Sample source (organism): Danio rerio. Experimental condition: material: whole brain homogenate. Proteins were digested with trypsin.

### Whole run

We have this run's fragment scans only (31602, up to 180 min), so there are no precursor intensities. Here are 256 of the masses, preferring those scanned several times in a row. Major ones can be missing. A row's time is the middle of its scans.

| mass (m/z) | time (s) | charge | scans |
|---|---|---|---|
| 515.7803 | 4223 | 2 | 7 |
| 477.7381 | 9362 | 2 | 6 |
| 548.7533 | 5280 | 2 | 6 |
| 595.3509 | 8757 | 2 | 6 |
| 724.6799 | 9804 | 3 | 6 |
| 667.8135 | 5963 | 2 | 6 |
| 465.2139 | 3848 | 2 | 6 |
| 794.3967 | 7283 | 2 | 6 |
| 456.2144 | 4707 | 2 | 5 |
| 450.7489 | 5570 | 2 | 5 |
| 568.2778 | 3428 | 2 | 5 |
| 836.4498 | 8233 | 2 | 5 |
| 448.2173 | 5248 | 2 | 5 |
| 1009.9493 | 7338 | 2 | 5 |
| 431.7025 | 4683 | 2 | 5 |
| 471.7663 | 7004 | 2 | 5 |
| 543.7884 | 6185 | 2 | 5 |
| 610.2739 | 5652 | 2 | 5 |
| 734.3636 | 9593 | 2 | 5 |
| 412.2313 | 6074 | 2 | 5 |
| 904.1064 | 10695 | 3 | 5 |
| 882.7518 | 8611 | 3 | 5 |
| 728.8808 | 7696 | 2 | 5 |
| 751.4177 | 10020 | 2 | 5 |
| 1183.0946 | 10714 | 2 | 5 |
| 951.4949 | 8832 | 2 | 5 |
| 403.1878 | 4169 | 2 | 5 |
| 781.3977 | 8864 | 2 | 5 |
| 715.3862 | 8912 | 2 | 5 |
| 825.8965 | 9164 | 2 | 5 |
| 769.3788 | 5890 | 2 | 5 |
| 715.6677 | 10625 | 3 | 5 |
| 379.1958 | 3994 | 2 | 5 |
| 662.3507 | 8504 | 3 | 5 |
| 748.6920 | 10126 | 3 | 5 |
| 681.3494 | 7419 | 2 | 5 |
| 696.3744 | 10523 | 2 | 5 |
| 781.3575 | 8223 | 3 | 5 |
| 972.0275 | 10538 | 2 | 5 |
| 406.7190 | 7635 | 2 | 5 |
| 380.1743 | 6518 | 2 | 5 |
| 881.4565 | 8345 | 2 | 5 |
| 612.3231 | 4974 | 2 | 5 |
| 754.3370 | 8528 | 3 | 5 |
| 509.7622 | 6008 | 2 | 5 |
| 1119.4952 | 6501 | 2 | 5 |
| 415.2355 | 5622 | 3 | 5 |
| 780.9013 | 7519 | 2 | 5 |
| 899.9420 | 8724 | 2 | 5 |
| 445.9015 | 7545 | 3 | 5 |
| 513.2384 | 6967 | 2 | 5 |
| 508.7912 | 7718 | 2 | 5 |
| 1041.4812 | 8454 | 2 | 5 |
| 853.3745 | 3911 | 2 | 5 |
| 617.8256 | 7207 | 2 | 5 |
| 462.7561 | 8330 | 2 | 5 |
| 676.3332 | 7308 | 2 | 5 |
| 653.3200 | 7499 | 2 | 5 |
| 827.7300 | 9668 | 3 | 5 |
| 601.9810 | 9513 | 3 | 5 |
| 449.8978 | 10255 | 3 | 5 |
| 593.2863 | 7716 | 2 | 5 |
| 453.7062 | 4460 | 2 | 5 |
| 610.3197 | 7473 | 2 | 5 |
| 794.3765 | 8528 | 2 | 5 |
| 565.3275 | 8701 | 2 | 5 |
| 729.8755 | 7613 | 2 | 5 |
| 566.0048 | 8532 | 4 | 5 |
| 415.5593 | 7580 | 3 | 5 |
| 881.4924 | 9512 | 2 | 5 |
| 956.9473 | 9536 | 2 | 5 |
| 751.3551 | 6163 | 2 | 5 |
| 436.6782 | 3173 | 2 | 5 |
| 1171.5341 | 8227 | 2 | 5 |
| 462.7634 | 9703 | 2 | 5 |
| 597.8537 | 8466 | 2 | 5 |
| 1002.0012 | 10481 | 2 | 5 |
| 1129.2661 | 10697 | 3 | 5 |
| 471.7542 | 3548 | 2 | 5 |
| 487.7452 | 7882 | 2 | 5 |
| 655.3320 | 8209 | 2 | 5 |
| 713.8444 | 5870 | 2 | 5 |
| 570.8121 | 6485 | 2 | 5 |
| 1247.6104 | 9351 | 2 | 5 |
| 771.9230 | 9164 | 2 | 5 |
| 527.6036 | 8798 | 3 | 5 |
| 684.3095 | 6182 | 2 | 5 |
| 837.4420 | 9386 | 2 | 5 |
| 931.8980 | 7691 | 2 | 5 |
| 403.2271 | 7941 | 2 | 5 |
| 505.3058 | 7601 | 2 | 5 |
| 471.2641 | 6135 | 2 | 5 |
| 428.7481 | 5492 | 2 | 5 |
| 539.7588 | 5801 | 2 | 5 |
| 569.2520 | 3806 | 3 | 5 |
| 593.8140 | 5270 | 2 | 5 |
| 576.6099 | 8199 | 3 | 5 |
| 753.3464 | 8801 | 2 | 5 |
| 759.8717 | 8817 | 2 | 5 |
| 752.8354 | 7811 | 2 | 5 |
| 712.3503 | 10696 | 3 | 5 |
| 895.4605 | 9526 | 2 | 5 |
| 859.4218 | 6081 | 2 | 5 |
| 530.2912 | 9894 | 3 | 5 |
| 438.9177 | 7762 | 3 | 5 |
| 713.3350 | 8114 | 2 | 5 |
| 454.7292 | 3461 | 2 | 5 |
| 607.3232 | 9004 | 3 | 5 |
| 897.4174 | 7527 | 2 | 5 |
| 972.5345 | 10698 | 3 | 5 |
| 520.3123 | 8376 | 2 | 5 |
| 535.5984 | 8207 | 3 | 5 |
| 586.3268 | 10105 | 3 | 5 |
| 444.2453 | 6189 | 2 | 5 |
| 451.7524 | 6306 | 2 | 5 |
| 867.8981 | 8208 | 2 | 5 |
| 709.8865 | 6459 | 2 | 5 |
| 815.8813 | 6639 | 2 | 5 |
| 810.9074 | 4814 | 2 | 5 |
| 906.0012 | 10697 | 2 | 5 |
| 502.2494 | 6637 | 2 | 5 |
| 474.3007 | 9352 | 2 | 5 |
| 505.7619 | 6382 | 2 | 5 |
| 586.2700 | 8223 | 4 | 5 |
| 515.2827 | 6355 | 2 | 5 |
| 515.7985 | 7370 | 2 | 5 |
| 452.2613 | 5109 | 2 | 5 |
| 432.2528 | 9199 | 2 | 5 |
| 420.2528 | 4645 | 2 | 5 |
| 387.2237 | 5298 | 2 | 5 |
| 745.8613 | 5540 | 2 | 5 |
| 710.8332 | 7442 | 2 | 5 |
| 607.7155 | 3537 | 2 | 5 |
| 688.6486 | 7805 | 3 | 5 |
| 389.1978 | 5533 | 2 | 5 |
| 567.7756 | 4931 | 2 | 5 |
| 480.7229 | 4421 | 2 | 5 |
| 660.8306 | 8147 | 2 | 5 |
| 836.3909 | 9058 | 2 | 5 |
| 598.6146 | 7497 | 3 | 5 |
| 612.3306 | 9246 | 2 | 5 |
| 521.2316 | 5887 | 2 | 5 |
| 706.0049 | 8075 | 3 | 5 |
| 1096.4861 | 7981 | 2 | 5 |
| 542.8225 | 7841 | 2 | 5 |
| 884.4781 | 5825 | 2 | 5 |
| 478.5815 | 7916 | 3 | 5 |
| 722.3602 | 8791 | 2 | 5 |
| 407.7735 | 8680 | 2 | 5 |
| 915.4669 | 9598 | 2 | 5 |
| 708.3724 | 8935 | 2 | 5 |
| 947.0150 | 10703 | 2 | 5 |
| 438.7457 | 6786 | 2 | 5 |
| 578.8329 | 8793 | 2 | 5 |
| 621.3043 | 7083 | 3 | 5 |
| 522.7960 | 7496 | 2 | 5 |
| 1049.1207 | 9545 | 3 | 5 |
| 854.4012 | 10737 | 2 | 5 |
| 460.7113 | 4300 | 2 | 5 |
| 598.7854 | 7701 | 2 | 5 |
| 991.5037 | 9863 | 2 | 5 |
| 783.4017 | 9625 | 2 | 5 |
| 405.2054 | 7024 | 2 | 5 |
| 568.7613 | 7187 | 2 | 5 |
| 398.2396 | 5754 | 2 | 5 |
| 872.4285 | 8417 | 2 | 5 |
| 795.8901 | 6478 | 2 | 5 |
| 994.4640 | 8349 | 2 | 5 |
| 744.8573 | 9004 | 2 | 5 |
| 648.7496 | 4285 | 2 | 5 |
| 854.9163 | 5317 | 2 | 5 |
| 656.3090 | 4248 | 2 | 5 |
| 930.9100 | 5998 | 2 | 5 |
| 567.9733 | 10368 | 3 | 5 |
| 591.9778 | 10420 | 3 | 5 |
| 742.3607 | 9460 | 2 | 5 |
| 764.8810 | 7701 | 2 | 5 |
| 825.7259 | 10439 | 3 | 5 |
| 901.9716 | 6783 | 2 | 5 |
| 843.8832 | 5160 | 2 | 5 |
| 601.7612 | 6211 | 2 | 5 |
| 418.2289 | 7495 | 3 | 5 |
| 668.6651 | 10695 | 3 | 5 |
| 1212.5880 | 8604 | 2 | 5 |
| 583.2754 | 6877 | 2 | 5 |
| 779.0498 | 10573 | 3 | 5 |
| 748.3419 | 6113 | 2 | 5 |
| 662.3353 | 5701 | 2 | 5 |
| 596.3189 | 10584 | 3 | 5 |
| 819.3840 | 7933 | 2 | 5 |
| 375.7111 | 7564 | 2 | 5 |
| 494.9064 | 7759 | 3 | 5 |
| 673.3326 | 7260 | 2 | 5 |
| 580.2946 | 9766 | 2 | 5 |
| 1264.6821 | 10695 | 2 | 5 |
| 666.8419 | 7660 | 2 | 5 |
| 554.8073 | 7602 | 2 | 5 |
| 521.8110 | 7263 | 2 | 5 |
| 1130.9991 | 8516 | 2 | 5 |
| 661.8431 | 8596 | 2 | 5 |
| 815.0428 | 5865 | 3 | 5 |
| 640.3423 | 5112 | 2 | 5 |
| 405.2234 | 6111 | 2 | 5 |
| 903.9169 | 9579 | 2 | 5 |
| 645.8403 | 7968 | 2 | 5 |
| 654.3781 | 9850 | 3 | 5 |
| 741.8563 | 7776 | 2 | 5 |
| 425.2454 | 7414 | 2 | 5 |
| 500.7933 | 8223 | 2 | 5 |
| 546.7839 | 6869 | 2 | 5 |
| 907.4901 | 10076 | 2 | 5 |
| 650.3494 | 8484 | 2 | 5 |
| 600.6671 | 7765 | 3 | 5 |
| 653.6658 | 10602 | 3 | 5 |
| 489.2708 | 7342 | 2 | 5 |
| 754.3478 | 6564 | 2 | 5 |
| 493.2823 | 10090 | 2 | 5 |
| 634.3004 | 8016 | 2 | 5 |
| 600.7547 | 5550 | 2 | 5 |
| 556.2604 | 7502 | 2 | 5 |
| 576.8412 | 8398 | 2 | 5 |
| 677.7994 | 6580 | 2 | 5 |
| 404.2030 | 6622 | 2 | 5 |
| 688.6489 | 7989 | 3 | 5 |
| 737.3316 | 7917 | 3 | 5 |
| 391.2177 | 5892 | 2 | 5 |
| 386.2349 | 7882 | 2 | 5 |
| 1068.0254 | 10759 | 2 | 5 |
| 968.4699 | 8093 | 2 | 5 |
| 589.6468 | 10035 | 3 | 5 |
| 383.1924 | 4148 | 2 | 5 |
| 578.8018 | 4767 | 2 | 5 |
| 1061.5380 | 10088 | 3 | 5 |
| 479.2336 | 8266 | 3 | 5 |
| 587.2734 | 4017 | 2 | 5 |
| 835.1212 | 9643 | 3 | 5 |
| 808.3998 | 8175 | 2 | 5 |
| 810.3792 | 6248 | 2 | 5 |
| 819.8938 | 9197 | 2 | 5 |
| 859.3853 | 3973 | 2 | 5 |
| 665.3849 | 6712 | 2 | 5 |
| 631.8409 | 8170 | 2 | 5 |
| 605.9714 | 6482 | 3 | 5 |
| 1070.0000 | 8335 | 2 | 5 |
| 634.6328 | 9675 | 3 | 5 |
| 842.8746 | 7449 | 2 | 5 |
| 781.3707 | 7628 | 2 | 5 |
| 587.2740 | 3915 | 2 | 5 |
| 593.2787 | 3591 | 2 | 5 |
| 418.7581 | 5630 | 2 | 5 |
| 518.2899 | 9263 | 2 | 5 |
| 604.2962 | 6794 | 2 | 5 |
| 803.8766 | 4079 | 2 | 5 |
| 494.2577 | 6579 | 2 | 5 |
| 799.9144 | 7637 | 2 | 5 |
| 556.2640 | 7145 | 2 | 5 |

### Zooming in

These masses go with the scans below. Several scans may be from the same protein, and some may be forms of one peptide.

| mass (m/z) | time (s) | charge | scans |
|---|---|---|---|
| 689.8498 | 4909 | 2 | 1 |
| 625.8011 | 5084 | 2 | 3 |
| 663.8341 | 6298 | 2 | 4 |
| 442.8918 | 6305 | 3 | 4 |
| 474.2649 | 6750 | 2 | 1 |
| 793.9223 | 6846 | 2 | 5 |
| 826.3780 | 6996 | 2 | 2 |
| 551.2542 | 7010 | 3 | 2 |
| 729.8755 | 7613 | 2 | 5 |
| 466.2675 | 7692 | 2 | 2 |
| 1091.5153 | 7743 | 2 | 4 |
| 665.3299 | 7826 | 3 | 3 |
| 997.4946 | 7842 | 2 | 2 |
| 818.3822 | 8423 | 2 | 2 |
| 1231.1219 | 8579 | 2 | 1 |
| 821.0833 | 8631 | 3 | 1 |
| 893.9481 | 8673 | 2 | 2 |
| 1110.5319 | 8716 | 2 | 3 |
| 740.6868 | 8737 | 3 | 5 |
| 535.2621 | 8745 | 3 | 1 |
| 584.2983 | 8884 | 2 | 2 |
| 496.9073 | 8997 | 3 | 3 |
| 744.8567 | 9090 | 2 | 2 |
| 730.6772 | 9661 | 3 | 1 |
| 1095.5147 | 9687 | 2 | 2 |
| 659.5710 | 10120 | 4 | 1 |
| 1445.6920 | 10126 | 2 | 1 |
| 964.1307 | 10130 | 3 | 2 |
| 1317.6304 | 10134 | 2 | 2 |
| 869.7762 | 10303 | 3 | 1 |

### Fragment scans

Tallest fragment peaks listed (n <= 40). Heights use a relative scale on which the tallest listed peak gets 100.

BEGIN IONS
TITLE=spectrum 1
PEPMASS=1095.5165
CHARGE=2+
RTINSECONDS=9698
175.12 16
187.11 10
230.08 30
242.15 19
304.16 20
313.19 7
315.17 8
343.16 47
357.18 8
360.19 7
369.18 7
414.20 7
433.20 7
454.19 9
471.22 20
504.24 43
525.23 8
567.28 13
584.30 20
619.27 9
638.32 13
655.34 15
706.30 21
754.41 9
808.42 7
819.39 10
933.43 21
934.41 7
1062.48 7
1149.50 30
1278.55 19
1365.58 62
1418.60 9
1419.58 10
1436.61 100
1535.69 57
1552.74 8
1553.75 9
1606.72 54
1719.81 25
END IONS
Call: NDLQLAVASESENLSDAEER (prob. 0.99)
Source protein: Myosin, heavy polypeptide 1.1, skeletal muscle (myhz1.1, B8A568)
Peak identities: 175.12 y1, 304.16 y2, 433.20 y3, 504.24 y4, 619.27 y5, 706.30 y6, 819.39 y7, 933.43 y8, 1062.48 y9, 1149.50 y10, 1278.55 y11, 1365.58 y12, 1436.61 y13, 1535.69 y14, 1606.72 y15, 1719.81 y16, 230.08 b2, 343.16 b3, 471.22 b4, 584.30 b5, 655.34 b6, 754.41 b7, 1418.60 y13-H2O, 1419.58 y13-NH3, 454.19 b4-NH3, 567.28 b5-NH3, 638.32 b6-NH3, 808.42 b8-NH3, 1553.75 b15-H2O, 315.17 a3, 242.15 LQ internal, 313.19 QLA internal, 357.18 DLQ internal

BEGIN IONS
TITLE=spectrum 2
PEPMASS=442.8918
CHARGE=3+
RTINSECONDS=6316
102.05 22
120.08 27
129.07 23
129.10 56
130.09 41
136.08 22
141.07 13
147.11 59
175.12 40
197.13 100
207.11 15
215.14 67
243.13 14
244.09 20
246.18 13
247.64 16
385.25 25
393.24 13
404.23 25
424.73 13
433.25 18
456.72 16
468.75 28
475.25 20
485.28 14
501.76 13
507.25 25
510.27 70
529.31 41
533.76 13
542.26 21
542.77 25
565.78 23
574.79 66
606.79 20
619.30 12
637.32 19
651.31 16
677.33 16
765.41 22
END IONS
Call: ELATM[+15.9949]KEDFVK (prob. 0.99)
Source protein: Myosin, heavy polypeptide 1.1, skeletal muscle (myhz1.1, B8A568)
Peak identities: 147.11 y1, 246.18 y2, 393.24 y3, 197.13 y3++, 637.32 y5, 765.41 y6, 456.72 y7++, 507.25 y8++, 542.77 y9++, 243.13 b2, 129.10 y1-H2O, 130.09 y1-NH3, 619.30 y5-H2O, 424.73 y7-CH4SO++, 475.25 y8-CH4SO++, 533.76 y9-H2O++, 102.05 a1, 215.14 a2, 120.08 imm F

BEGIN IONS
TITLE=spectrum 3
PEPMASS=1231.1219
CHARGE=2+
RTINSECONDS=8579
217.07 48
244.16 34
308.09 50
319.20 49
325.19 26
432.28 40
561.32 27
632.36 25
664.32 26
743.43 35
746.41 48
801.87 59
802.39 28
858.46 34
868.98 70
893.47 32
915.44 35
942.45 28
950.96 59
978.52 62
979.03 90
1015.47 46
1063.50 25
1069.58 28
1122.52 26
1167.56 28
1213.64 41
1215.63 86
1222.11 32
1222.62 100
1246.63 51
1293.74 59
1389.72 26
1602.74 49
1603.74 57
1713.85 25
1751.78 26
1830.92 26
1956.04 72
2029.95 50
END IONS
Call: LKETTERLEDEEEINAELTAK (prob. 0.90)
Source protein: Myosin, heavy polypeptide 1.1, skeletal muscle (myhz1.1, B8A568)
Peak identities: 319.20 y3, 432.28 y4, 561.32 y5, 632.36 y6, 746.41 y7, 1246.63 y11, 1603.74 y14, 802.39 y14++, 858.46 b7, 1215.63 b10, 1602.74 b13, 801.87 b13++, 915.44 b15++, 950.96 b16++, 2029.95 b17, 1015.47 b17++, 664.32 b11-NH3++, 942.45 b16-NH3++, 1063.50 b18-NH3++, 1222.11 p-H2O++, 1222.62 p-NH3++

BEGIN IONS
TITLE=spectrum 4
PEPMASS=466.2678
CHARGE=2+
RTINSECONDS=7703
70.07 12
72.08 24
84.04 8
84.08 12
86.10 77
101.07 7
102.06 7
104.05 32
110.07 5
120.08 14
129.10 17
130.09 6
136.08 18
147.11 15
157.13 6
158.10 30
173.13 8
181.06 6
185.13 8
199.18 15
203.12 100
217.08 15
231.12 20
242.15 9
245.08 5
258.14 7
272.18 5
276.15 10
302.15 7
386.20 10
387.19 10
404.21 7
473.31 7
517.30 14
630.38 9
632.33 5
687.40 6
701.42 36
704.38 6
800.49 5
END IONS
Call: MVALLQEK (prob. 0.99)
Source protein: Myosin, heavy polypeptide 1.1, skeletal muscle (myhz1.1, B8A568)
Peak identities: 147.11 y1, 276.15 y2, 404.21 y3, 517.30 y4, 630.38 y5, 701.42 y6, 800.49 y7, 231.12 b2, 302.15 b3, 129.10 y1-H2O, 130.09 y1-NH3, 258.14 y2-H2O, 386.20 y3-H2O, 387.19 y3-NH3, 203.12 a2, 157.13 AL-CO internal, 185.13 AL internal, 242.15 LQ internal, 72.08 imm V, 84.04 imm E-H2O, 84.08 imm K-NH3, 86.10 imm L/I, 101.07 imm Q, 102.06 imm E, 104.05 imm M

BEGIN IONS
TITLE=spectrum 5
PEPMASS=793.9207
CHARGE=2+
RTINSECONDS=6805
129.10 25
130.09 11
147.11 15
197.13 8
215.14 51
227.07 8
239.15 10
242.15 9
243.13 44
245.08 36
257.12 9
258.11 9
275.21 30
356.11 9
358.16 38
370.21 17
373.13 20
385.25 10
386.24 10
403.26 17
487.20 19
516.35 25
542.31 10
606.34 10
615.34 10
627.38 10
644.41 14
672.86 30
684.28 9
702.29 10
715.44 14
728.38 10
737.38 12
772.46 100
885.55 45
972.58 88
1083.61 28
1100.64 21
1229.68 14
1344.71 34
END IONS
Call: IEDEQSLGAQLQKK (prob. 0.99)
Source protein: Myosin, heavy polypeptide 1.1, skeletal muscle (myhz1.1, B8A568)
Peak identities: 147.11 y1, 275.21 y2, 403.26 y3, 516.35 y4, 644.41 y5, 715.44 y6, 772.46 y7, 885.55 y8, 972.58 y9, 1100.64 y10, 1229.68 y11, 615.34 y11++, 1344.71 y12, 672.86 y12++, 737.38 y13++, 243.13 b2, 358.16 b3, 487.20 b4, 702.29 b6, 129.10 y1-H2O, 130.09 y1-NH3, 385.25 y3-H2O, 386.24 y3-NH3, 627.38 y5-NH3, 1083.61 y10-NH3, 542.31 y10-NH3++, 606.34 y11-H2O++, 728.38 y13-H2O++, 684.28 b6-H2O, 215.14 a2, 227.07 ED-H2O internal, 242.15 QL internal, 245.08 ED internal, 257.12 GAQ internal, 258.11 EQ internal, 370.21 QLQ internal, 373.13 DEQ internal

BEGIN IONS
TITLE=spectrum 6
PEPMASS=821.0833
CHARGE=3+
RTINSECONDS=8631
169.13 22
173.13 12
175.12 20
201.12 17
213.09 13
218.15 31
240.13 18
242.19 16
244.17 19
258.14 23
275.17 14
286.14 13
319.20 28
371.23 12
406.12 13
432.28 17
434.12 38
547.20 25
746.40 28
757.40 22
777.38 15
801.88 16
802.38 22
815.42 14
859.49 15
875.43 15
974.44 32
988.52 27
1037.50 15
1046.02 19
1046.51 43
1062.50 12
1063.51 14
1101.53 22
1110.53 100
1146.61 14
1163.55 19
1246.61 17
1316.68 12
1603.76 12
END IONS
Same neutral mass as scan 3, at another charge. The peaks in common include scan 3's b13++, y3, y4, y7, y11, y14 and y14++.
Call: LKETTERLEDEEEINAELTAK (prob. 0.99)
Source protein: Myosin, heavy polypeptide 1.1, skeletal muscle (myhz1.1, B8A568)
Peak identities: 218.15 y2, 319.20 y3, 432.28 y4, 746.40 y7, 859.49 y8, 988.52 y9, 1246.61 y11, 1603.76 y14, 802.38 y14++, 1046.02 y18++, 1110.53 y19++, 242.19 b2, 371.23 b3, 801.88 b13++, 201.12 y2-NH3, 1037.50 y18-NH3++, 1101.53 y19-H2O++, 1063.51 b18-NH3++, 815.42 p-NH3+++, 240.13 KE-H2O internal, 258.14 KE internal, 1046.51 y18++ 13C

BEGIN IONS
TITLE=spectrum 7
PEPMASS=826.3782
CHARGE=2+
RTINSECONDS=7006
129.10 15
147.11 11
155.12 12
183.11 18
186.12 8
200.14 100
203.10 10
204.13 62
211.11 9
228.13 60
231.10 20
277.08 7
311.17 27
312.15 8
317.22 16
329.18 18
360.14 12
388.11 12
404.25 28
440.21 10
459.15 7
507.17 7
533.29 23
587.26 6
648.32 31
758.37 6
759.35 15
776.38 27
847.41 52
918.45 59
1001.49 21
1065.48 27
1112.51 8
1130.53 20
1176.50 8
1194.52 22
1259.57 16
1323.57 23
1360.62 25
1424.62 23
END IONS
Call: NLTEEM[+15.9949]AAQDESIGK (prob. 0.99)
Source protein: Myosin, heavy polypeptide 1.1, skeletal muscle (myhz1.1, B8A568)
Peak identities: 147.11 y1, 204.13 y2, 317.22 y3, 404.25 y4, 533.29 y5, 648.32 y6, 776.38 y7, 847.41 y8, 918.45 y9, 1065.48 y10, 1194.52 y11, 1323.57 y12, 1424.62 y13, 228.13 b2, 329.18 b3, 587.26 b5, 129.10 y1-H2O, 186.12 y2-H2O, 758.37 y7-H2O, 759.35 y7-NH3, 1001.49 y10-CH4SO, 1130.53 y11-CH4SO, 1259.57 y12-CH4SO, 1360.62 y13-CH4SO, 211.11 b2-NH3, 311.17 b3-H2O, 312.15 b3-NH3, 440.21 b4-H2O, 200.14 a2, 203.10 TE-CO internal, 231.10 TE internal, 277.08 EM[+15.9949] internal, 360.14 TEE internal, 507.17 TEEM[+15.9949] internal

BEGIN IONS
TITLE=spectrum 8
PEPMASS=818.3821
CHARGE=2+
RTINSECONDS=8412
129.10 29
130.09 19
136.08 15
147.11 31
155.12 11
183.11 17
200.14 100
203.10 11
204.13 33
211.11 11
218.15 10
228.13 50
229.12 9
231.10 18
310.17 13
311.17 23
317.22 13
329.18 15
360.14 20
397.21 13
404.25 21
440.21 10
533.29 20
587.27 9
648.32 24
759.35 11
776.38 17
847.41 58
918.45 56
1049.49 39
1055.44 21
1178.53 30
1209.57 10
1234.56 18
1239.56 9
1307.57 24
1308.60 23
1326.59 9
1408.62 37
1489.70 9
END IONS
Relative to scan 7, this peptide measures about 15.99 Da lighter. The peaks in common include scan 7's y2, y3, y4, y5, y6, y7, y8 and y9. Moved by the same mass: scan 7's y10 to 1049.49, y11 to 1178.53, y12 to 1307.57, y13 to 1408.62.
Call: NLTEEMAAQDESIGK (prob. 0.99)
Source protein: Myosin, heavy polypeptide 1.1, skeletal muscle (myhz1.1, B8A568)
Peak identities: 147.11 y1, 204.13 y2, 317.22 y3, 404.25 y4, 533.29 y5, 648.32 y6, 776.38 y7, 847.41 y8, 918.45 y9, 1049.49 y10, 1178.53 y11, 1307.57 y12, 1408.62 y13, 228.13 b2, 329.18 b3, 587.27 b5, 129.10 y1-H2O, 130.09 y1-NH3, 759.35 y7-NH3, 211.11 b2-NH3, 311.17 b3-H2O, 440.21 b4-H2O, 200.14 a2, 203.10 TE-CO internal, 231.10 TE internal, 360.14 TEE internal

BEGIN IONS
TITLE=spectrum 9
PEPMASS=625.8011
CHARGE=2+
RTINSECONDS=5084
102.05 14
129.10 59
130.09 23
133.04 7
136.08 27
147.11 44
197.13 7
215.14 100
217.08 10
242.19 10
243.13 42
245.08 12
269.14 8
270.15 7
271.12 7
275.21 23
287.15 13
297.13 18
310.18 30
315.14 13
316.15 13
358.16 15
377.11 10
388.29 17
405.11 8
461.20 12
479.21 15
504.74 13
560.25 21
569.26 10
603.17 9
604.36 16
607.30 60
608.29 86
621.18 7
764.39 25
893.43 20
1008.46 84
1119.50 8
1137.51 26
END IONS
Call: LEDEC[+57.0215]SELKK (prob. 0.99)
Source protein: Myosin, heavy polypeptide 1.1, skeletal muscle (myhz1.1, B8A568)
Peak identities: 147.11 y1, 275.21 y2, 388.29 y3, 604.36 y5, 764.39 y6, 893.43 y7, 1008.46 y8, 504.74 y8++, 1137.51 y9, 569.26 y9++, 243.13 b2, 358.16 b3, 129.10 y1-H2O, 130.09 y1-NH3, 1119.50 y9-H2O, 560.25 y9-H2O++, 215.14 a2, 217.08 SE internal, 242.19 LK internal, 245.08 ED internal, 377.11 EC[+57.0215]S internal, 405.11 DEC[+57.0215] internal, 102.05 imm E, 133.04 imm C(cam)

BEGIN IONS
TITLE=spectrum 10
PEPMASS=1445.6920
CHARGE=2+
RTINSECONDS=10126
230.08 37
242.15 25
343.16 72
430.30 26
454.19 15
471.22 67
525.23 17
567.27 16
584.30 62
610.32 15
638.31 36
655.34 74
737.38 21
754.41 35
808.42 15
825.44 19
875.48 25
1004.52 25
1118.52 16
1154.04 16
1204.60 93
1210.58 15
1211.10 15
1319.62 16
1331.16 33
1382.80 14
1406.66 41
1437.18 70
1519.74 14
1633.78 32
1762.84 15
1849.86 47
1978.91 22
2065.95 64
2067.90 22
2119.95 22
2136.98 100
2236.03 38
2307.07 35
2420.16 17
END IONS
Against scan 1, this peptide measures about 700.35 Da heavier. Shared peaks include scan 1's b2, b3, b4, b5, b6 and b7. Moved by the same mass: that scan's y1 to 875.48 (y7 here), y2 to 1004.52 (y8 here), y4 to 1204.60 (y10 here), y5 to 1319.62 (y11 here), y6 to 1406.66 (y12 here).
Call: NDLQLAVASESENLSDAEERC[+57.0215]EGLIK (prob. 0.99)
Source protein: Myosin, heavy polypeptide 1.1, skeletal muscle (myhz1.1, B8A568)
Peak identities: 430.30 y4, 875.48 y7, 1004.52 y8, 1204.60 y10, 1319.62 y11, 1406.66 y12, 1519.74 y13, 1633.78 y14, 1762.84 y15, 1849.86 y16, 1978.91 y17, 2065.95 y18, 2136.98 y19, 2236.03 y20, 1118.52 y20++, 2307.07 y21, 1154.04 y21++, 2420.16 y22, 1210.58 y22++, 1331.16 y24++, 230.08 b2, 343.16 b3, 471.22 b4, 584.30 b5, 655.34 b6, 754.41 b7, 825.44 b8, 2119.95 y19-NH3, 454.19 b4-NH3, 567.27 b5-NH3, 638.31 b6-NH3, 737.38 b7-NH3, 808.42 b8-NH3, 1437.18 p-NH3++, 242.15 LQ internal

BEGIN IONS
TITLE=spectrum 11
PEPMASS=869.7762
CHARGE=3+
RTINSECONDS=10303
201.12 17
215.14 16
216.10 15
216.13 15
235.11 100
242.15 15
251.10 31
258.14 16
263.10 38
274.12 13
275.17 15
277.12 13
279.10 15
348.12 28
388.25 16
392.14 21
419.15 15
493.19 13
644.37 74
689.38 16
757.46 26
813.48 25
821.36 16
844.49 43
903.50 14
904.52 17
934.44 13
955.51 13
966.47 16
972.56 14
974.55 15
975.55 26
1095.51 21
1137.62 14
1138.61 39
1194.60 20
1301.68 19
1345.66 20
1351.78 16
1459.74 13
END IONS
Call: DFETSQLLSKIEDEQSLGAQLQK (prob. 0.99)
Source protein: Myosin, heavy polypeptide 1.1, skeletal muscle (myhz1.1, B8A568)
Peak identities: 275.17 y2, 388.25 y3, 644.37 y6, 757.46 y7, 844.49 y8, 972.56 y9, 1345.66 y12, 263.10 b2, 392.14 b3, 493.19 b4, 821.36 b7, 934.44 b8, 258.14 y2-NH3, 955.51 y9-NH3, 235.11 a2, 201.12 LS internal, 216.10 SQ internal, 216.13 SK internal, 242.15 QL internal, 277.12 FE internal

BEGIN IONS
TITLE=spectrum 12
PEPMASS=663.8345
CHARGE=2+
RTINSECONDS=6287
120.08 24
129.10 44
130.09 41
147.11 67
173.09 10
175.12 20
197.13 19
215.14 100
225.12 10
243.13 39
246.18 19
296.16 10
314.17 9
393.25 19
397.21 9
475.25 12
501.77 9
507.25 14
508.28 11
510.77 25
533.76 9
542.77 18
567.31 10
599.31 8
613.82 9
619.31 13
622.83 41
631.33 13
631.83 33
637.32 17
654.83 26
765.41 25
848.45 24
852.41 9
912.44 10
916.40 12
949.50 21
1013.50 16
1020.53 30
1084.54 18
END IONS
The same neutral mass as scan 2, in a different charge state and at about the same time. Recurring here: that scan's b2, y1, y2, y3, y5, y6, y8++ and y9++.
Call: ELATM[+15.9949]KEDFVK (prob. 0.99)
Source protein: Myosin, heavy polypeptide 1.1, skeletal muscle (myhz1.1, B8A568)
Peak identities: 147.11 y1, 246.18 y2, 393.25 y3, 508.28 y4, 637.32 y5, 765.41 y6, 912.44 y7, 1013.50 y8, 507.25 y8++, 1084.54 y9, 542.77 y9++, 599.31 y10++, 243.13 b2, 314.17 b3, 129.10 y1-H2O, 130.09 y1-NH3, 619.31 y5-H2O, 848.45 y7-CH4SO, 949.50 y8-CH4SO, 475.25 y8-CH4SO++, 1020.53 y9-CH4SO, 510.77 y9-CH4SO++, 533.76 y9-H2O++, 567.31 y10-CH4SO++, 225.12 b2-H2O, 296.16 b3-H2O, 397.21 b4-H2O, 916.40 b8-H2O, 215.14 a2, 631.83 p-CH4SO++, 654.83 p-H2O++, 173.09 AT internal, 120.08 imm F

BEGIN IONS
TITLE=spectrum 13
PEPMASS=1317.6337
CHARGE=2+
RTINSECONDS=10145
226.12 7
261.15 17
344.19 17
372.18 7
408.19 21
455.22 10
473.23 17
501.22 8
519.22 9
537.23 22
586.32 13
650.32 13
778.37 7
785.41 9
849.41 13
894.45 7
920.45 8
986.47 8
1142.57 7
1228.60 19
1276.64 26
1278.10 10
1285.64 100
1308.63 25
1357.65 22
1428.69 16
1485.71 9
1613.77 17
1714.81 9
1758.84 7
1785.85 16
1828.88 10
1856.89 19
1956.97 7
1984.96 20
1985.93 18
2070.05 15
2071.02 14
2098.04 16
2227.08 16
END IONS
Call: ELEEISERLEEAGGATAAQIEM[+15.9949]NK (prob. 0.98)
Source protein: Myosin, heavy polypeptide 1.1, skeletal muscle (myhz1.1, B8A568)
Peak identities: 261.15 y2, 408.19 y3, 537.23 y4, 650.32 y5, 778.37 y6, 849.41 y7, 920.45 y8, 372.18 b3, 501.22 b4, 986.47 b8, 1228.60 b10, 1357.65 b11, 1428.69 b12, 1485.71 b13, 1613.77 b15, 1714.81 b16, 1785.85 b17, 1856.89 b18, 1984.96 b19, 2098.04 b20, 2227.08 b21, 344.19 y3-CH4SO, 473.23 y4-CH4SO, 519.22 y4-H2O, 586.32 y5-CH4SO, 785.41 y7-CH4SO, 1956.97 y19-CH4SO, 2070.05 y20-CH4SO, 1828.88 a18, 1285.64 p-CH4SO++, 1308.63 p-H2O++

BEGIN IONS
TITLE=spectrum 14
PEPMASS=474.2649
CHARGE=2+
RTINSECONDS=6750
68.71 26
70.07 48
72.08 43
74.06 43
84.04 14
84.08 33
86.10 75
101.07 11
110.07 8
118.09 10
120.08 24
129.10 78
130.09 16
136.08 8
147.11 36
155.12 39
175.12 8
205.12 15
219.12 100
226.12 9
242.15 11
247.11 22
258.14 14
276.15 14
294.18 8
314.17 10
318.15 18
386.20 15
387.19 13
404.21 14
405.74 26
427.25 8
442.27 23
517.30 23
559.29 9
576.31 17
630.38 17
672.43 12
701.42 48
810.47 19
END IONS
Compared with scan 4, the neutral mass is about 15.99 Da heavier. Recurring here: that scan's y1, y2, y3, y4, y5 and y6. Moved by the same mass: that scan's b2 to 247.11, b3 to 318.15.
Call: M[+15.9949]VALLQEK (prob. 0.99)
Source protein: Myosin, heavy polypeptide 1.1, skeletal muscle (myhz1.1, B8A568)
Peak identities: 147.11 y1, 276.15 y2, 404.21 y3, 517.30 y4, 630.38 y5, 701.42 y6, 247.11 b2, 318.15 b3, 129.10 y1-H2O, 130.09 y1-NH3, 258.14 y2-H2O, 386.20 y3-H2O, 387.19 y3-NH3, 219.12 a2, 442.27 p-CH4SO++, 242.15 LQ internal, 72.08 imm V, 84.04 imm E-H2O, 84.08 imm K-NH3, 86.10 imm L/I, 101.07 imm Q

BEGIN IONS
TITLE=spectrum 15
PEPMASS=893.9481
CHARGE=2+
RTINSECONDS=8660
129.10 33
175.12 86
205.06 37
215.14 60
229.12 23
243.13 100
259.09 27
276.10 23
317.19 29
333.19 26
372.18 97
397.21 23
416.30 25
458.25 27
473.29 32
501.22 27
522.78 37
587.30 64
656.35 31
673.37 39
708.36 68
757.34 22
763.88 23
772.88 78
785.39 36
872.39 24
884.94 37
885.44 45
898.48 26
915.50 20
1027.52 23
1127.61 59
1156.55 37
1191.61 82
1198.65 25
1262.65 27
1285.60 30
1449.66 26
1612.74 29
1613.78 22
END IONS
Call: IEELEEELEAERAAR (prob. 0.50); IEELEEEIEAERAAR (prob. 0.50)
These differ only by I and L, which have the same mass.
Source protein: Myosin, heavy polypeptide 1.1, skeletal muscle (myhz1.1, B8A568)
Peak identities for the first candidate: 175.12 y1, 317.19 y3, 473.29 y4, 673.37 y6, 915.50 y8, 458.25 y8++, 522.78 y9++, 587.30 y10++, 708.36 y12++, 772.88 y13++, 243.13 b2, 372.18 b3, 872.39 b7, 656.35 y6-NH3, 785.39 y7-NH3, 898.48 y8-NH3, 1027.52 y9-NH3, 1156.55 y10-NH3, 1285.60 y11-NH3, 763.88 y13-H2O++, 215.14 a2, 884.94 p-H2O++, 885.44 p-NH3++, 259.09 EE internal, 501.22 EELE internal

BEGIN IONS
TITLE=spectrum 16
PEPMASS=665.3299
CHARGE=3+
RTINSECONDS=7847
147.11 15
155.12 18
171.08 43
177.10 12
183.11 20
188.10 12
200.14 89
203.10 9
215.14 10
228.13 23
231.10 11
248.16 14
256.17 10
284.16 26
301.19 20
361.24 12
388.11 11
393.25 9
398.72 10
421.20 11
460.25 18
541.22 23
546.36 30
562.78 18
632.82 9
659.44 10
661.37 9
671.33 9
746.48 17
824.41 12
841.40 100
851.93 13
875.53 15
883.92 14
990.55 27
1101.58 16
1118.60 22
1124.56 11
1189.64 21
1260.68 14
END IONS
Compared with scan 7, this peptide measures about 342.23 Da heavier. Shared peaks include that scan's b2 and y1. Moved by the same mass: that scan's y2 to 546.36 (y5 here), y3 to 659.44 (y6 here), y4 to 746.48 (y7 here), y5 to 875.53 (y8 here), y6 to 990.55 (y9 here).
Call: NLTEEM[+15.9949]AAQDESIGKLTK (prob. 0.99)
Source protein: Myosin, heavy polypeptide 1.1, skeletal muscle (myhz1.1, B8A568)
Peak identities: 147.11 y1, 248.16 y2, 361.24 y3, 546.36 y5, 659.44 y6, 746.48 y7, 875.53 y8, 990.55 y9, 1118.60 y10, 1189.64 y11, 1260.68 y12, 883.92 y16++, 228.13 b2, 1101.58 y10-NH3, 851.93 y16-CH4SO++, 200.14 a2, 301.19 a3, 203.10 TE-CO internal, 215.14 LT internal, 231.10 TE internal

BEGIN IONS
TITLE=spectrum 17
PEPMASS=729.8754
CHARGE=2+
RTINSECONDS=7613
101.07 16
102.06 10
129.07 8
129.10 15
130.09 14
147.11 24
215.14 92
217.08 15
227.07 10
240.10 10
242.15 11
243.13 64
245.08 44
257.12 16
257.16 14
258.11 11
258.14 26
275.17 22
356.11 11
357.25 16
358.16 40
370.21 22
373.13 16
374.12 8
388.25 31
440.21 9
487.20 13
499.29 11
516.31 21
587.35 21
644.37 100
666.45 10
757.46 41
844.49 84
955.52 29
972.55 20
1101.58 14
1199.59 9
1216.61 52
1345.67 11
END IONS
Compared with scan 5, the neutral mass is about 128.09 Da lighter. The peaks in common include that scan's b2, b3, b4 and y1. Shifted by that mass: scan 5's y3 to 275.17 (y2 here), y4 to 388.25 (y3 here), y5 to 516.31 (y4 here), y6 to 587.35 (y5 here), y7 to 644.37 (y6 here).
Call: IEDEQSLGAQLQK (prob. 0.99)
Source protein: Myosin, heavy polypeptide 1.1, skeletal muscle (myhz1.1, B8A568)
Peak identities: 147.11 y1, 275.17 y2, 388.25 y3, 516.31 y4, 587.35 y5, 644.37 y6, 757.46 y7, 844.49 y8, 972.55 y9, 1101.58 y10, 1216.61 y11, 1345.67 y12, 243.13 b2, 358.16 b3, 487.20 b4, 129.10 y1-H2O, 130.09 y1-NH3, 257.16 y2-H2O, 258.14 y2-NH3, 499.29 y4-NH3, 955.52 y9-NH3, 1199.59 y11-NH3, 215.14 a2, 129.07 GA internal, 217.08 ED-CO internal, 227.07 ED-H2O internal, 240.10 EQ-H2O internal, 242.15 QL internal, 245.08 ED internal, 257.12 GAQ internal, 258.11 EQ internal, 356.11 EDE-H2O internal, 370.21 QLQ internal, 373.13 DEQ internal, 374.12 EDE internal, 101.07 imm Q, 102.06 imm E

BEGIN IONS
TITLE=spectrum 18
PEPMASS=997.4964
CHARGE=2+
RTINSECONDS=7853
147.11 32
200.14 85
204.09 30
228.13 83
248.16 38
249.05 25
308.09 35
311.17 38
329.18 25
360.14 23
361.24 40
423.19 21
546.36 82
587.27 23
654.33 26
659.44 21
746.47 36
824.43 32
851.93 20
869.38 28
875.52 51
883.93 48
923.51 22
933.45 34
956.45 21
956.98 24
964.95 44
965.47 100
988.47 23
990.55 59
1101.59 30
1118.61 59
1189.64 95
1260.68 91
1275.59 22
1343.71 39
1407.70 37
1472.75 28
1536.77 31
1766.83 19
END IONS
The same neutral mass as scan 16, in a different charge state and at about the same time. Recurring here: that scan's y6, y7, y8, y9, y10, y11, y12 and y16++.
Call: NLTEEM[+15.9949]AAQDESIGKLTK (prob. 0.99)
Source protein: Myosin, heavy polypeptide 1.1, skeletal muscle (myhz1.1, B8A568)
Peak identities: 147.11 y1, 248.16 y2, 361.24 y3, 546.36 y5, 659.44 y6, 746.47 y7, 875.52 y8, 990.55 y9, 1118.61 y10, 1189.64 y11, 1260.68 y12, 1407.70 y13, 1536.77 y14, 1766.83 y16, 883.93 y16++, 228.13 b2, 329.18 b3, 587.27 b5, 1101.59 y10-NH3, 1343.71 y13-CH4SO, 851.93 y16-CH4SO++, 311.17 b3-H2O, 200.14 a2, 360.14 TEE internal

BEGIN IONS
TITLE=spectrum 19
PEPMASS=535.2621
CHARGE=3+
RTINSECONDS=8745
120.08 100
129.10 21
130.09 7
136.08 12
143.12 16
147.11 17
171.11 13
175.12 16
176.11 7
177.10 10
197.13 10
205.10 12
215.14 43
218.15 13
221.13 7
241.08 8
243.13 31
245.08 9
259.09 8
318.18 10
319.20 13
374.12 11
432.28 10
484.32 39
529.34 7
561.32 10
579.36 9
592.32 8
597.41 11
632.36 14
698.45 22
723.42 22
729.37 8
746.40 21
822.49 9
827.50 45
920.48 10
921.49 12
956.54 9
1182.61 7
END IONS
Compared with scan 6, the neutral mass is about 857.46 Da lighter. The peaks in common include that scan's y2, y3, y4 and y7.
Call: LEDEEEINAELTAK (prob. 0.99)
Source protein: Myosin, heavy polypeptide 1.1, skeletal muscle (myhz1.1, B8A568)
Peak identities: 147.11 y1, 218.15 y2, 319.20 y3, 432.28 y4, 561.32 y5, 632.36 y6, 746.40 y7, 243.13 b2, 129.10 y1-H2O, 130.09 y1-NH3, 729.37 y7-NH3, 215.14 a2, 374.12 EDE internal
Apparently also in the isolation window: VAFTGSTDVGHLIQR (3+, m/z 534.28): 171.11 b2, 175.12 y1, 318.18 b3, 529.34 y4, 723.42 y6, 822.49 y7, 1182.61 y11

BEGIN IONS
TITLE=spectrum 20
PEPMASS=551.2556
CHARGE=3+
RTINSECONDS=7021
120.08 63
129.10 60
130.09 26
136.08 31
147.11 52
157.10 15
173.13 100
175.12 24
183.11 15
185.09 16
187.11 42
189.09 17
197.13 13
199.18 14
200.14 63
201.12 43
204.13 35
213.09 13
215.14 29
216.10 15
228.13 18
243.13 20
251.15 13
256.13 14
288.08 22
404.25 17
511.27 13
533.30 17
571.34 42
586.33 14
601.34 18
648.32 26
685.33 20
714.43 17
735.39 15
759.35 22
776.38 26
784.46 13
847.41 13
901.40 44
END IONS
The same neutral mass as scan 7, in a different charge state and at about the same time. Recurring here: scan 7's b2, y1, y2, y4, y5, y6, y7 and y8.
Call: NLTEEM[+15.9949]AAQDESIGK (prob. 0.99)
Source protein: Myosin, heavy polypeptide 1.1, skeletal muscle (myhz1.1, B8A568)
Peak identities: 147.11 y1, 204.13 y2, 404.25 y4, 533.30 y5, 648.32 y6, 776.38 y7, 847.41 y8, 228.13 b2, 129.10 y1-H2O, 130.09 y1-NH3, 187.11 y2-NH3, 759.35 y7-NH3, 200.14 a2

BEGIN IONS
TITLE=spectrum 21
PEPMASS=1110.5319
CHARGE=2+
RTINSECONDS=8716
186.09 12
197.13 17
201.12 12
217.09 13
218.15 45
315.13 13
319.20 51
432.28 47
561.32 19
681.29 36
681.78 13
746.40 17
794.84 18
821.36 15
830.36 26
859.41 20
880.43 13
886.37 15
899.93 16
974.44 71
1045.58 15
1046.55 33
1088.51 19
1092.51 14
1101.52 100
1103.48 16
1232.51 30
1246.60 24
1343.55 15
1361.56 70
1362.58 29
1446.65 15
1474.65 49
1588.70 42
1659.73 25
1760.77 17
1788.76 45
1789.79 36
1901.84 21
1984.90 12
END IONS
Against scan 6, this peptide measures about 241.18 Da lighter. Shared peaks include scan 6's y2, y3, y4, y7 and y11. Moved by the same mass, divided by the ion's charge: scan 6's b13++ to 681.29 (b11++ here).
Call: ETTERLEDEEEINAELTAK (prob. 0.99)
Source protein: Myosin, heavy polypeptide 1.1, skeletal muscle (myhz1.1, B8A568)
Peak identities: 218.15 y2, 319.20 y3, 432.28 y4, 561.32 y5, 746.40 y7, 1246.60 y11, 880.43 y15++, 859.41 b7, 974.44 b8, 1103.48 b9, 1232.51 b10, 1361.56 b11, 681.29 b11++, 1474.65 b12, 1588.70 b13, 794.84 b13++, 1659.73 b14, 830.36 b14++, 1788.76 b15, 1901.84 b16, 201.12 y2-NH3, 1343.55 b11-H2O, 821.36 b14-H2O++, 886.37 b15-NH3++, 1984.90 b17-H2O, 1446.65 a12, 1760.77 a15, 1101.52 p-H2O++, 186.09 NA internal, 315.13 NAE internal

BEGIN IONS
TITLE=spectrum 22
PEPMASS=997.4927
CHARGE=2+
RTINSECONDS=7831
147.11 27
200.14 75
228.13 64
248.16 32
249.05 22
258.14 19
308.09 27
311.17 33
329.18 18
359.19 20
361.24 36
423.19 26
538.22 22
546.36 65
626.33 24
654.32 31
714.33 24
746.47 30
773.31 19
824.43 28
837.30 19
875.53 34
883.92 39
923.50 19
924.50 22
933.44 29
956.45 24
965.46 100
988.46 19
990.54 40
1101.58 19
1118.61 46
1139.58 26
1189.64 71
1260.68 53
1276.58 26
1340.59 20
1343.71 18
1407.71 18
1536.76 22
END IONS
The same neutral mass as scan 16, at another charge and at about the same time. Shared peaks include that scan's y3, y5, y7, y9, y10, y11, y12 and y16++.
Call: NLTEEM[+15.9949]AAQDESIGKLTK (prob. 0.99)
Source protein: Myosin, heavy polypeptide 1.1, skeletal muscle (myhz1.1, B8A568)
Peak identities: 147.11 y1, 248.16 y2, 361.24 y3, 546.36 y5, 746.47 y7, 990.54 y9, 1118.61 y10, 1189.64 y11, 1260.68 y12, 1407.71 y13, 1536.76 y14, 883.92 y16++, 228.13 b2, 329.18 b3, 1101.58 y10-NH3, 1343.71 y13-CH4SO, 311.17 b3-H2O, 200.14 a2, 258.14 SIG internal

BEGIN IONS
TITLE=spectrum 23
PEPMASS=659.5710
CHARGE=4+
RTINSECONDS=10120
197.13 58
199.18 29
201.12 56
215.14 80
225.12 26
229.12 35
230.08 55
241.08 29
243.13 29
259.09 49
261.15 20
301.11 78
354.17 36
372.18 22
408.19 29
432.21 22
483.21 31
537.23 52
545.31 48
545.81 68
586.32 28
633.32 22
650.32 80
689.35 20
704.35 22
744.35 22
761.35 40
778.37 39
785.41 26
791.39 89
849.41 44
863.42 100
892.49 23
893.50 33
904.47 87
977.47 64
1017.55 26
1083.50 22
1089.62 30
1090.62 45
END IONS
Call: ELEEISERLEEAGGATAAQIEM[+15.9949]NK with an M+1 precursor (prob. 0.90)
Source protein: Myosin, heavy polypeptide 1.1, skeletal muscle (myhz1.1, B8A568)
Peak identities: 261.15 y2, 408.19 y3, 537.23 y4, 650.32 y5, 778.37 y6, 849.41 y7, 243.13 b2, 372.18 b3, 761.35 y6-NH3, 785.41 y7-CH4SO, 225.12 b2-H2O, 354.17 b3-H2O, 483.21 b4-H2O, 215.14 a2

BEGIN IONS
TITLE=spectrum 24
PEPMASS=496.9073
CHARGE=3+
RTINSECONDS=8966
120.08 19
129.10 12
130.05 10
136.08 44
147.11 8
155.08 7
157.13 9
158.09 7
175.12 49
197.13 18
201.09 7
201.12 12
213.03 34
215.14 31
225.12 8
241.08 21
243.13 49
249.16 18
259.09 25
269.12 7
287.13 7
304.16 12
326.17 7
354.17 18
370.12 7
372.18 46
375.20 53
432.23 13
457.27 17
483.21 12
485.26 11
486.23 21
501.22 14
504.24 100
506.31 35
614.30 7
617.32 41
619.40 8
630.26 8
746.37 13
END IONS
Call: IEELEEELEAER (prob. 0.50); IEELEEEIEAER (prob. 0.50)
These differ only by I and L, which have the same mass.
Source protein: Myosin, heavy polypeptide 1.1, skeletal muscle (myhz1.1, B8A568)
Peak identities for the first candidate: 175.12 y1, 304.16 y2, 375.20 y3, 504.24 y4, 617.32 y5, 746.37 y6, 243.13 b2, 372.18 b3, 485.26 b4, 614.30 b5, 158.09 y1-NH3, 287.13 y2-NH3, 486.23 y4-H2O, 225.12 b2-H2O, 354.17 b3-H2O, 215.14 a2, 201.09 EA internal, 241.08 EE-H2O internal, 259.09 EE internal, 501.22 EELE internal

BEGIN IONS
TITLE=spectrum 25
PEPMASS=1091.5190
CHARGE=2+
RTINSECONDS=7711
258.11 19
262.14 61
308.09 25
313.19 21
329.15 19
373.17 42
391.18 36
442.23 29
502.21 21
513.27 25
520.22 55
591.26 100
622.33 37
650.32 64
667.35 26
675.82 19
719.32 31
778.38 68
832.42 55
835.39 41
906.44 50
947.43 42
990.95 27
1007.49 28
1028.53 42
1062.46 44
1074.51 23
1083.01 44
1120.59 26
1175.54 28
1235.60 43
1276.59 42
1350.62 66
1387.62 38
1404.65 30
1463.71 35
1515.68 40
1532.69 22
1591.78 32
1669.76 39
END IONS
Call: ALQEAHQQTLDDLQAEEDK (prob. 0.99)
Source protein: Myosin, heavy polypeptide 1.1, skeletal muscle (myhz1.1, B8A568)
Peak identities: 262.14 y2, 391.18 y3, 520.22 y4, 591.26 y5, 719.32 y6, 947.43 y8, 1062.46 y9, 1175.54 y10, 1276.59 y11, 1404.65 y12, 1532.69 y13, 1669.76 y14, 835.39 y14++, 313.19 b3, 442.23 b4, 513.27 b5, 650.32 b6, 778.38 b7, 906.44 b8, 1007.49 b9, 1235.60 b11, 1350.62 b12, 675.82 b12++, 1463.71 b13, 373.17 y3-H2O, 502.21 y4-H2O, 1387.62 y12-NH3, 1515.68 y13-NH3, 990.95 y17-NH3++, 622.33 a6, 1083.01 p-NH3++, 258.11 QE internal, 329.15 QEA internal

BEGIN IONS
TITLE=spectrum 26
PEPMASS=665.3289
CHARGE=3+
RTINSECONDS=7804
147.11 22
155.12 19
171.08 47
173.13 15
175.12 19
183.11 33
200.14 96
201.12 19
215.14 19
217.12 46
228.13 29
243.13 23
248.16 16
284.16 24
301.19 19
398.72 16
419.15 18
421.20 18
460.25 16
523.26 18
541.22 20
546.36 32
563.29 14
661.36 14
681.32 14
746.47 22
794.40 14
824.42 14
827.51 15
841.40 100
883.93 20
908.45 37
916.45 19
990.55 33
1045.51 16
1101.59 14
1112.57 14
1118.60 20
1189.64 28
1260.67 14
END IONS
Same precursor as scan 16. Shared peaks include that scan's y2, y5, y7, y9, y10, y11, y12 and y16++.
Call: NLTEEM[+15.9949]AAQDESIGKLTK (prob. 0.99)
Source protein: Myosin, heavy polypeptide 1.1, skeletal muscle (myhz1.1, B8A568)
Peak identities: 147.11 y1, 248.16 y2, 546.36 y5, 746.47 y7, 990.55 y9, 1118.60 y10, 1189.64 y11, 1260.67 y12, 883.93 y16++, 228.13 b2, 1101.59 y10-NH3, 200.14 a2, 301.19 a3

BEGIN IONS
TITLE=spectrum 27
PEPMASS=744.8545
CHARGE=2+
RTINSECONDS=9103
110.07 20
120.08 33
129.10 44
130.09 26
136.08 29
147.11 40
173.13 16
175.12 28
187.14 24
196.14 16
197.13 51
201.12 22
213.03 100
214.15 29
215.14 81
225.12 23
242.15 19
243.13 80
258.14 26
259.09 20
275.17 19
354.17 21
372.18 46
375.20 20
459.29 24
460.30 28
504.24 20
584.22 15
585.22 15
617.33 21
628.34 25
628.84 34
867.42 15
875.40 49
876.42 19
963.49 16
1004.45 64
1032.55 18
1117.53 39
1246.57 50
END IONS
Call: IEELEEELEAER (prob. 0.50); IEELEEEIEAER (prob. 0.50)
These differ only by I and L, which have the same mass.
Source protein: Myosin, heavy polypeptide 1.1, skeletal muscle (myhz1.1, B8A568)
Peak identities for the first candidate: 175.12 y1, 375.20 y3, 504.24 y4, 617.33 y5, 875.40 y7, 1004.45 y8, 1117.53 y9, 1246.57 y10, 243.13 b2, 372.18 b3, 225.12 b2-H2O, 354.17 b3-H2O, 215.14 a2, 259.09 EE internal

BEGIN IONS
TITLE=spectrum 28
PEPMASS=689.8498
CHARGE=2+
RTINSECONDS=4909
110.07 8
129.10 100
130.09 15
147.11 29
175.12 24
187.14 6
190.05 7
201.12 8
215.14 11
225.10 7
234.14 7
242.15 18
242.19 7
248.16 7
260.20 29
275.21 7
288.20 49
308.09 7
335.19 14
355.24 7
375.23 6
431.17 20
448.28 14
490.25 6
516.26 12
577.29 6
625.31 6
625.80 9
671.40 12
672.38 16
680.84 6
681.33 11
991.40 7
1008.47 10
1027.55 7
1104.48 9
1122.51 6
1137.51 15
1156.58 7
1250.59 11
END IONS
Relative to scan 9, this peptide measures about 128.10 Da heavier. The peaks in common include scan 9's y1, y2, y8 and y9.
Call: KLEDEC[+57.0215]SELKK (prob. 0.99)
Source protein: Myosin, heavy polypeptide 1.1, skeletal muscle (myhz1.1, B8A568)
Peak identities: 147.11 y1, 275.21 y2, 1008.47 y8, 1137.51 y9, 1250.59 y10, 625.80 y10++, 242.19 b2, 991.40 b8, 1104.48 b9, 129.10 y1-H2O, 130.09 y1-NH3, 680.84 p-H2O++, 681.33 p-NH3++

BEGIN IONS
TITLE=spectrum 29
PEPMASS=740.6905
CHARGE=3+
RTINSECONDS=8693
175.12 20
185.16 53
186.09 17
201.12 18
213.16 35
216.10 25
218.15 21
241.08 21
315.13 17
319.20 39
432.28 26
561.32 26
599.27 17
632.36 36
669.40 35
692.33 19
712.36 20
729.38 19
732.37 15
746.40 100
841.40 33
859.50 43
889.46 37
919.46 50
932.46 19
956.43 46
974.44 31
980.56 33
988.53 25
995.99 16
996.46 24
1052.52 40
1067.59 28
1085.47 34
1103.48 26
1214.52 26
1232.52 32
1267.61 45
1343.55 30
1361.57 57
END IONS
The same neutral mass as scan 21, at another charge and at about the same time. Shared peaks include that scan's b9, b10, b11, y2, y3, y4, y5 and y7.
Call: ETTERLEDEEEINAELTAK (prob. 0.99)
Source protein: Myosin, heavy polypeptide 1.1, skeletal muscle (myhz1.1, B8A568)
Peak identities: 218.15 y2, 319.20 y3, 432.28 y4, 561.32 y5, 632.36 y6, 746.40 y7, 988.53 y9, 974.44 b8, 1103.48 b9, 1232.52 b10, 1361.57 b11, 201.12 y2-NH3, 729.38 y7-NH3, 599.27 b5-H2O, 712.36 b6-H2O, 841.40 b7-H2O, 956.43 b8-H2O, 1085.47 b9-H2O, 1214.52 b10-H2O, 1343.55 b11-H2O, 186.09 NA internal, 315.13 NAE internal

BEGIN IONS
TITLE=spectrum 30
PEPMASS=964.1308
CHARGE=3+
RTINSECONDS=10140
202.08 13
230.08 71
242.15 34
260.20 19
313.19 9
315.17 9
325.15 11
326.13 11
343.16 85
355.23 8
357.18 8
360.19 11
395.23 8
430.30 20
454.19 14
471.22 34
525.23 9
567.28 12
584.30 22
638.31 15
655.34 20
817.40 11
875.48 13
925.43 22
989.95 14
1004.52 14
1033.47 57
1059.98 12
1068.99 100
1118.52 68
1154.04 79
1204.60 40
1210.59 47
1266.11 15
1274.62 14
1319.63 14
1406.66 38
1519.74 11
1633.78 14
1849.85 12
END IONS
Same neutral mass as scan 10, in a different charge state and at about the same time. Shared peaks include scan 10's y11, y12, y13, y14, y16, y20++, y21++ and y22++.
Call: NDLQLAVASESENLSDAEERC[+57.0215]EGLIK (prob. 0.99)
Source protein: Myosin, heavy polypeptide 1.1, skeletal muscle (myhz1.1, B8A568)
Peak identities: 260.20 y2, 430.30 y4, 360.19 y6++, 875.48 y7, 1004.52 y8, 567.28 y9++, 1204.60 y10, 1319.63 y11, 1406.66 y12, 1519.74 y13, 1633.78 y14, 817.40 y14++, 1849.85 y16, 925.43 y16++, 989.95 y17++, 1033.47 y18++, 1068.99 y19++, 1118.52 y20++, 1154.04 y21++, 1210.59 y22++, 1274.62 y23++, 230.08 b2, 343.16 b3, 471.22 b4, 584.30 b5, 655.34 b6, 1059.98 y19-H2O++, 1266.11 y23-NH3++, 325.15 b3-H2O, 326.13 b3-NH3, 454.19 b4-NH3, 638.31 b6-NH3, 202.08 a2, 315.17 a3, 242.15 LQ internal, 313.19 QLA internal, 355.23 LQL internal, 357.18 DLQ internal

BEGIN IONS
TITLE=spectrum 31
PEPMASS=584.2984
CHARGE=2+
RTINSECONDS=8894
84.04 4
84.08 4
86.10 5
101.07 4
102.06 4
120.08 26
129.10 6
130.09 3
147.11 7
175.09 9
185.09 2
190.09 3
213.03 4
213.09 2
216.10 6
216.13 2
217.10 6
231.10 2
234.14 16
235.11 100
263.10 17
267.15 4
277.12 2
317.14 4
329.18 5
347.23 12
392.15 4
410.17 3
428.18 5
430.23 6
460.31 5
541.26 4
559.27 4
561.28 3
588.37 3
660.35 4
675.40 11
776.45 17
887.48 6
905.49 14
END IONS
Call: DFETSQLLSK (prob. 0.99)
Source protein: Myosin, heavy polypeptide 1.1, skeletal muscle (myhz1.1, B8A568)
Peak identities: 147.11 y1, 234.14 y2, 347.23 y3, 460.31 y4, 588.37 y5, 675.40 y6, 776.45 y7, 905.49 y8, 263.10 b2, 392.15 b3, 129.10 y1-H2O, 130.09 y1-NH3, 216.13 y2-H2O, 887.48 y8-H2O, 235.11 a2, 213.09 ET-H2O internal, 216.10 SQ internal, 231.10 ET internal, 277.12 FE internal, 317.14 TSQ internal, 329.18 SQL internal, 430.23 TSQL internal, 84.04 imm E-H2O, 84.08 imm K-NH3, 86.10 imm L/I, 101.07 imm Q, 102.06 imm E, 120.08 imm F

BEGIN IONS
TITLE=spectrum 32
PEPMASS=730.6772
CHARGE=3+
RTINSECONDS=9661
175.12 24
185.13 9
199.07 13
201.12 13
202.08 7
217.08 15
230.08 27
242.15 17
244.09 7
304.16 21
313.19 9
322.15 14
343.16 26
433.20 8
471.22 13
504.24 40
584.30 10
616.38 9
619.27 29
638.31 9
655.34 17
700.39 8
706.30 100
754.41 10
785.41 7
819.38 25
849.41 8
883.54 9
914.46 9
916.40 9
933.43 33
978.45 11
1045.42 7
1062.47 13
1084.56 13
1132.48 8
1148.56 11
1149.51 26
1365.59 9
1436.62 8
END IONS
Same neutral mass as scan 1, at another charge. The peaks in common include scan 1's y5, y6, y7, y8, y9, y10, y12 and y13.
Call: NDLQLAVASESENLSDAEER (prob. 0.99)
Source protein: Myosin, heavy polypeptide 1.1, skeletal muscle (myhz1.1, B8A568)
Peak identities: 175.12 y1, 304.16 y2, 433.20 y3, 504.24 y4, 619.27 y5, 706.30 y6, 819.38 y7, 933.43 y8, 1062.47 y9, 1149.51 y10, 1365.59 y12, 1436.62 y13, 230.08 b2, 343.16 b3, 471.22 b4, 584.30 b5, 655.34 b6, 754.41 b7, 916.40 y8-NH3, 1132.48 y10-NH3, 638.31 b6-NH3, 202.08 a2, 185.13 LA internal, 199.07 SE-H2O internal, 201.12 LS internal, 217.08 SE internal, 242.15 LQ internal, 244.09 EN internal, 313.19 QLA internal

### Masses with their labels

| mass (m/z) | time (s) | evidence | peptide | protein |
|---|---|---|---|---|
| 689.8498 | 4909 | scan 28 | KLEDEC[+57.0215]SELKK | myhz1.1 |
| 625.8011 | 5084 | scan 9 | LEDEC[+57.0215]SELKK | myhz1.1 |
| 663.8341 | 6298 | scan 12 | ELATM[+15.9949]KEDFVK | myhz1.1 |
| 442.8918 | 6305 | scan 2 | ELATM[+15.9949]KEDFVK | myhz1.1 |
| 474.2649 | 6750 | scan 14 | M[+15.9949]VALLQEK | myhz1.1 |
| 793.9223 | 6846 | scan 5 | IEDEQSLGAQLQKK | myhz1.1 |
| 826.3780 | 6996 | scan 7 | NLTEEM[+15.9949]AAQDESIGK | myhz1.1 |
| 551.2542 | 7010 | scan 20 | NLTEEM[+15.9949]AAQDESIGK | myhz1.1 |
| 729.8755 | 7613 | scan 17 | IEDEQSLGAQLQK | myhz1.1 |
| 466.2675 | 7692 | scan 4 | MVALLQEK | myhz1.1 |
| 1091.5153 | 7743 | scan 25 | ALQEAHQQTLDDLQAEEDK | myhz1.1 |
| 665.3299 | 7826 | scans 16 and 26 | NLTEEM[+15.9949]AAQDESIGKLTK | myhz1.1 |
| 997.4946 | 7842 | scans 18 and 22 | NLTEEM[+15.9949]AAQDESIGKLTK | myhz1.1 |
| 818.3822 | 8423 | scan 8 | NLTEEMAAQDESIGK | myhz1.1 |
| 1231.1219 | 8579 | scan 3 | LKETTERLEDEEEINAELTAK | myhz1.1 |
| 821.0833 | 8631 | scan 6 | LKETTERLEDEEEINAELTAK | myhz1.1 |
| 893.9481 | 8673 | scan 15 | IEELEEELEAERAAR (I or L uncertain) | myhz1.1 |
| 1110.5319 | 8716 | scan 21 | ETTERLEDEEEINAELTAK | myhz1.1 |
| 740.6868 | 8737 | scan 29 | ETTERLEDEEEINAELTAK | myhz1.1 |
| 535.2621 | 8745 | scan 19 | LEDEEEINAELTAK | myhz1.1 |
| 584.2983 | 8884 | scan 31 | DFETSQLLSK | myhz1.1 |
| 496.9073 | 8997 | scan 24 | IEELEEELEAER (I or L uncertain) | myhz1.1 |
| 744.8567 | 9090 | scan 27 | IEELEEELEAER (I or L uncertain) | myhz1.1 |
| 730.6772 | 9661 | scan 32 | NDLQLAVASESENLSDAEER | myhz1.1 |
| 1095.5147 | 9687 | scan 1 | NDLQLAVASESENLSDAEER | myhz1.1 |
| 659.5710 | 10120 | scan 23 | ELEEISERLEEAGGATAAQIEM[+15.9949]NK with an M+1 precursor | myhz1.1 |
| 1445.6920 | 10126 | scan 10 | NDLQLAVASESENLSDAEERC[+57.0215]EGLIK | myhz1.1 |
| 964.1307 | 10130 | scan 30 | NDLQLAVASESENLSDAEERC[+57.0215]EGLIK | myhz1.1 |
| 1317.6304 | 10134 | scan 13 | ELEEISERLEEAGGATAAQIEM[+15.9949]NK | myhz1.1 |
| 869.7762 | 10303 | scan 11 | DFETSQLLSKIEDEQSLGAQLQK | myhz1.1 |

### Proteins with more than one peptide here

- Scans 1, 2, 3, 4, 5, 6, 7, 8, 9, 10, 11, 12, 13, 14, 15, 16, 17, 18, 19, 20, 21, 22, 23, 24, 25, 26, 27, 28, 29, 30, 31 and 32: 19 peptides of Myosin, heavy polypeptide 1.1, skeletal muscle (myhz1.1, B8A568). These scans cover residues 850-860, 879-912, 921-941, 944-954, 979-996, 1000-1018, 1086-1109, 1117-1131 and 1144-1167 of its 1937 residues.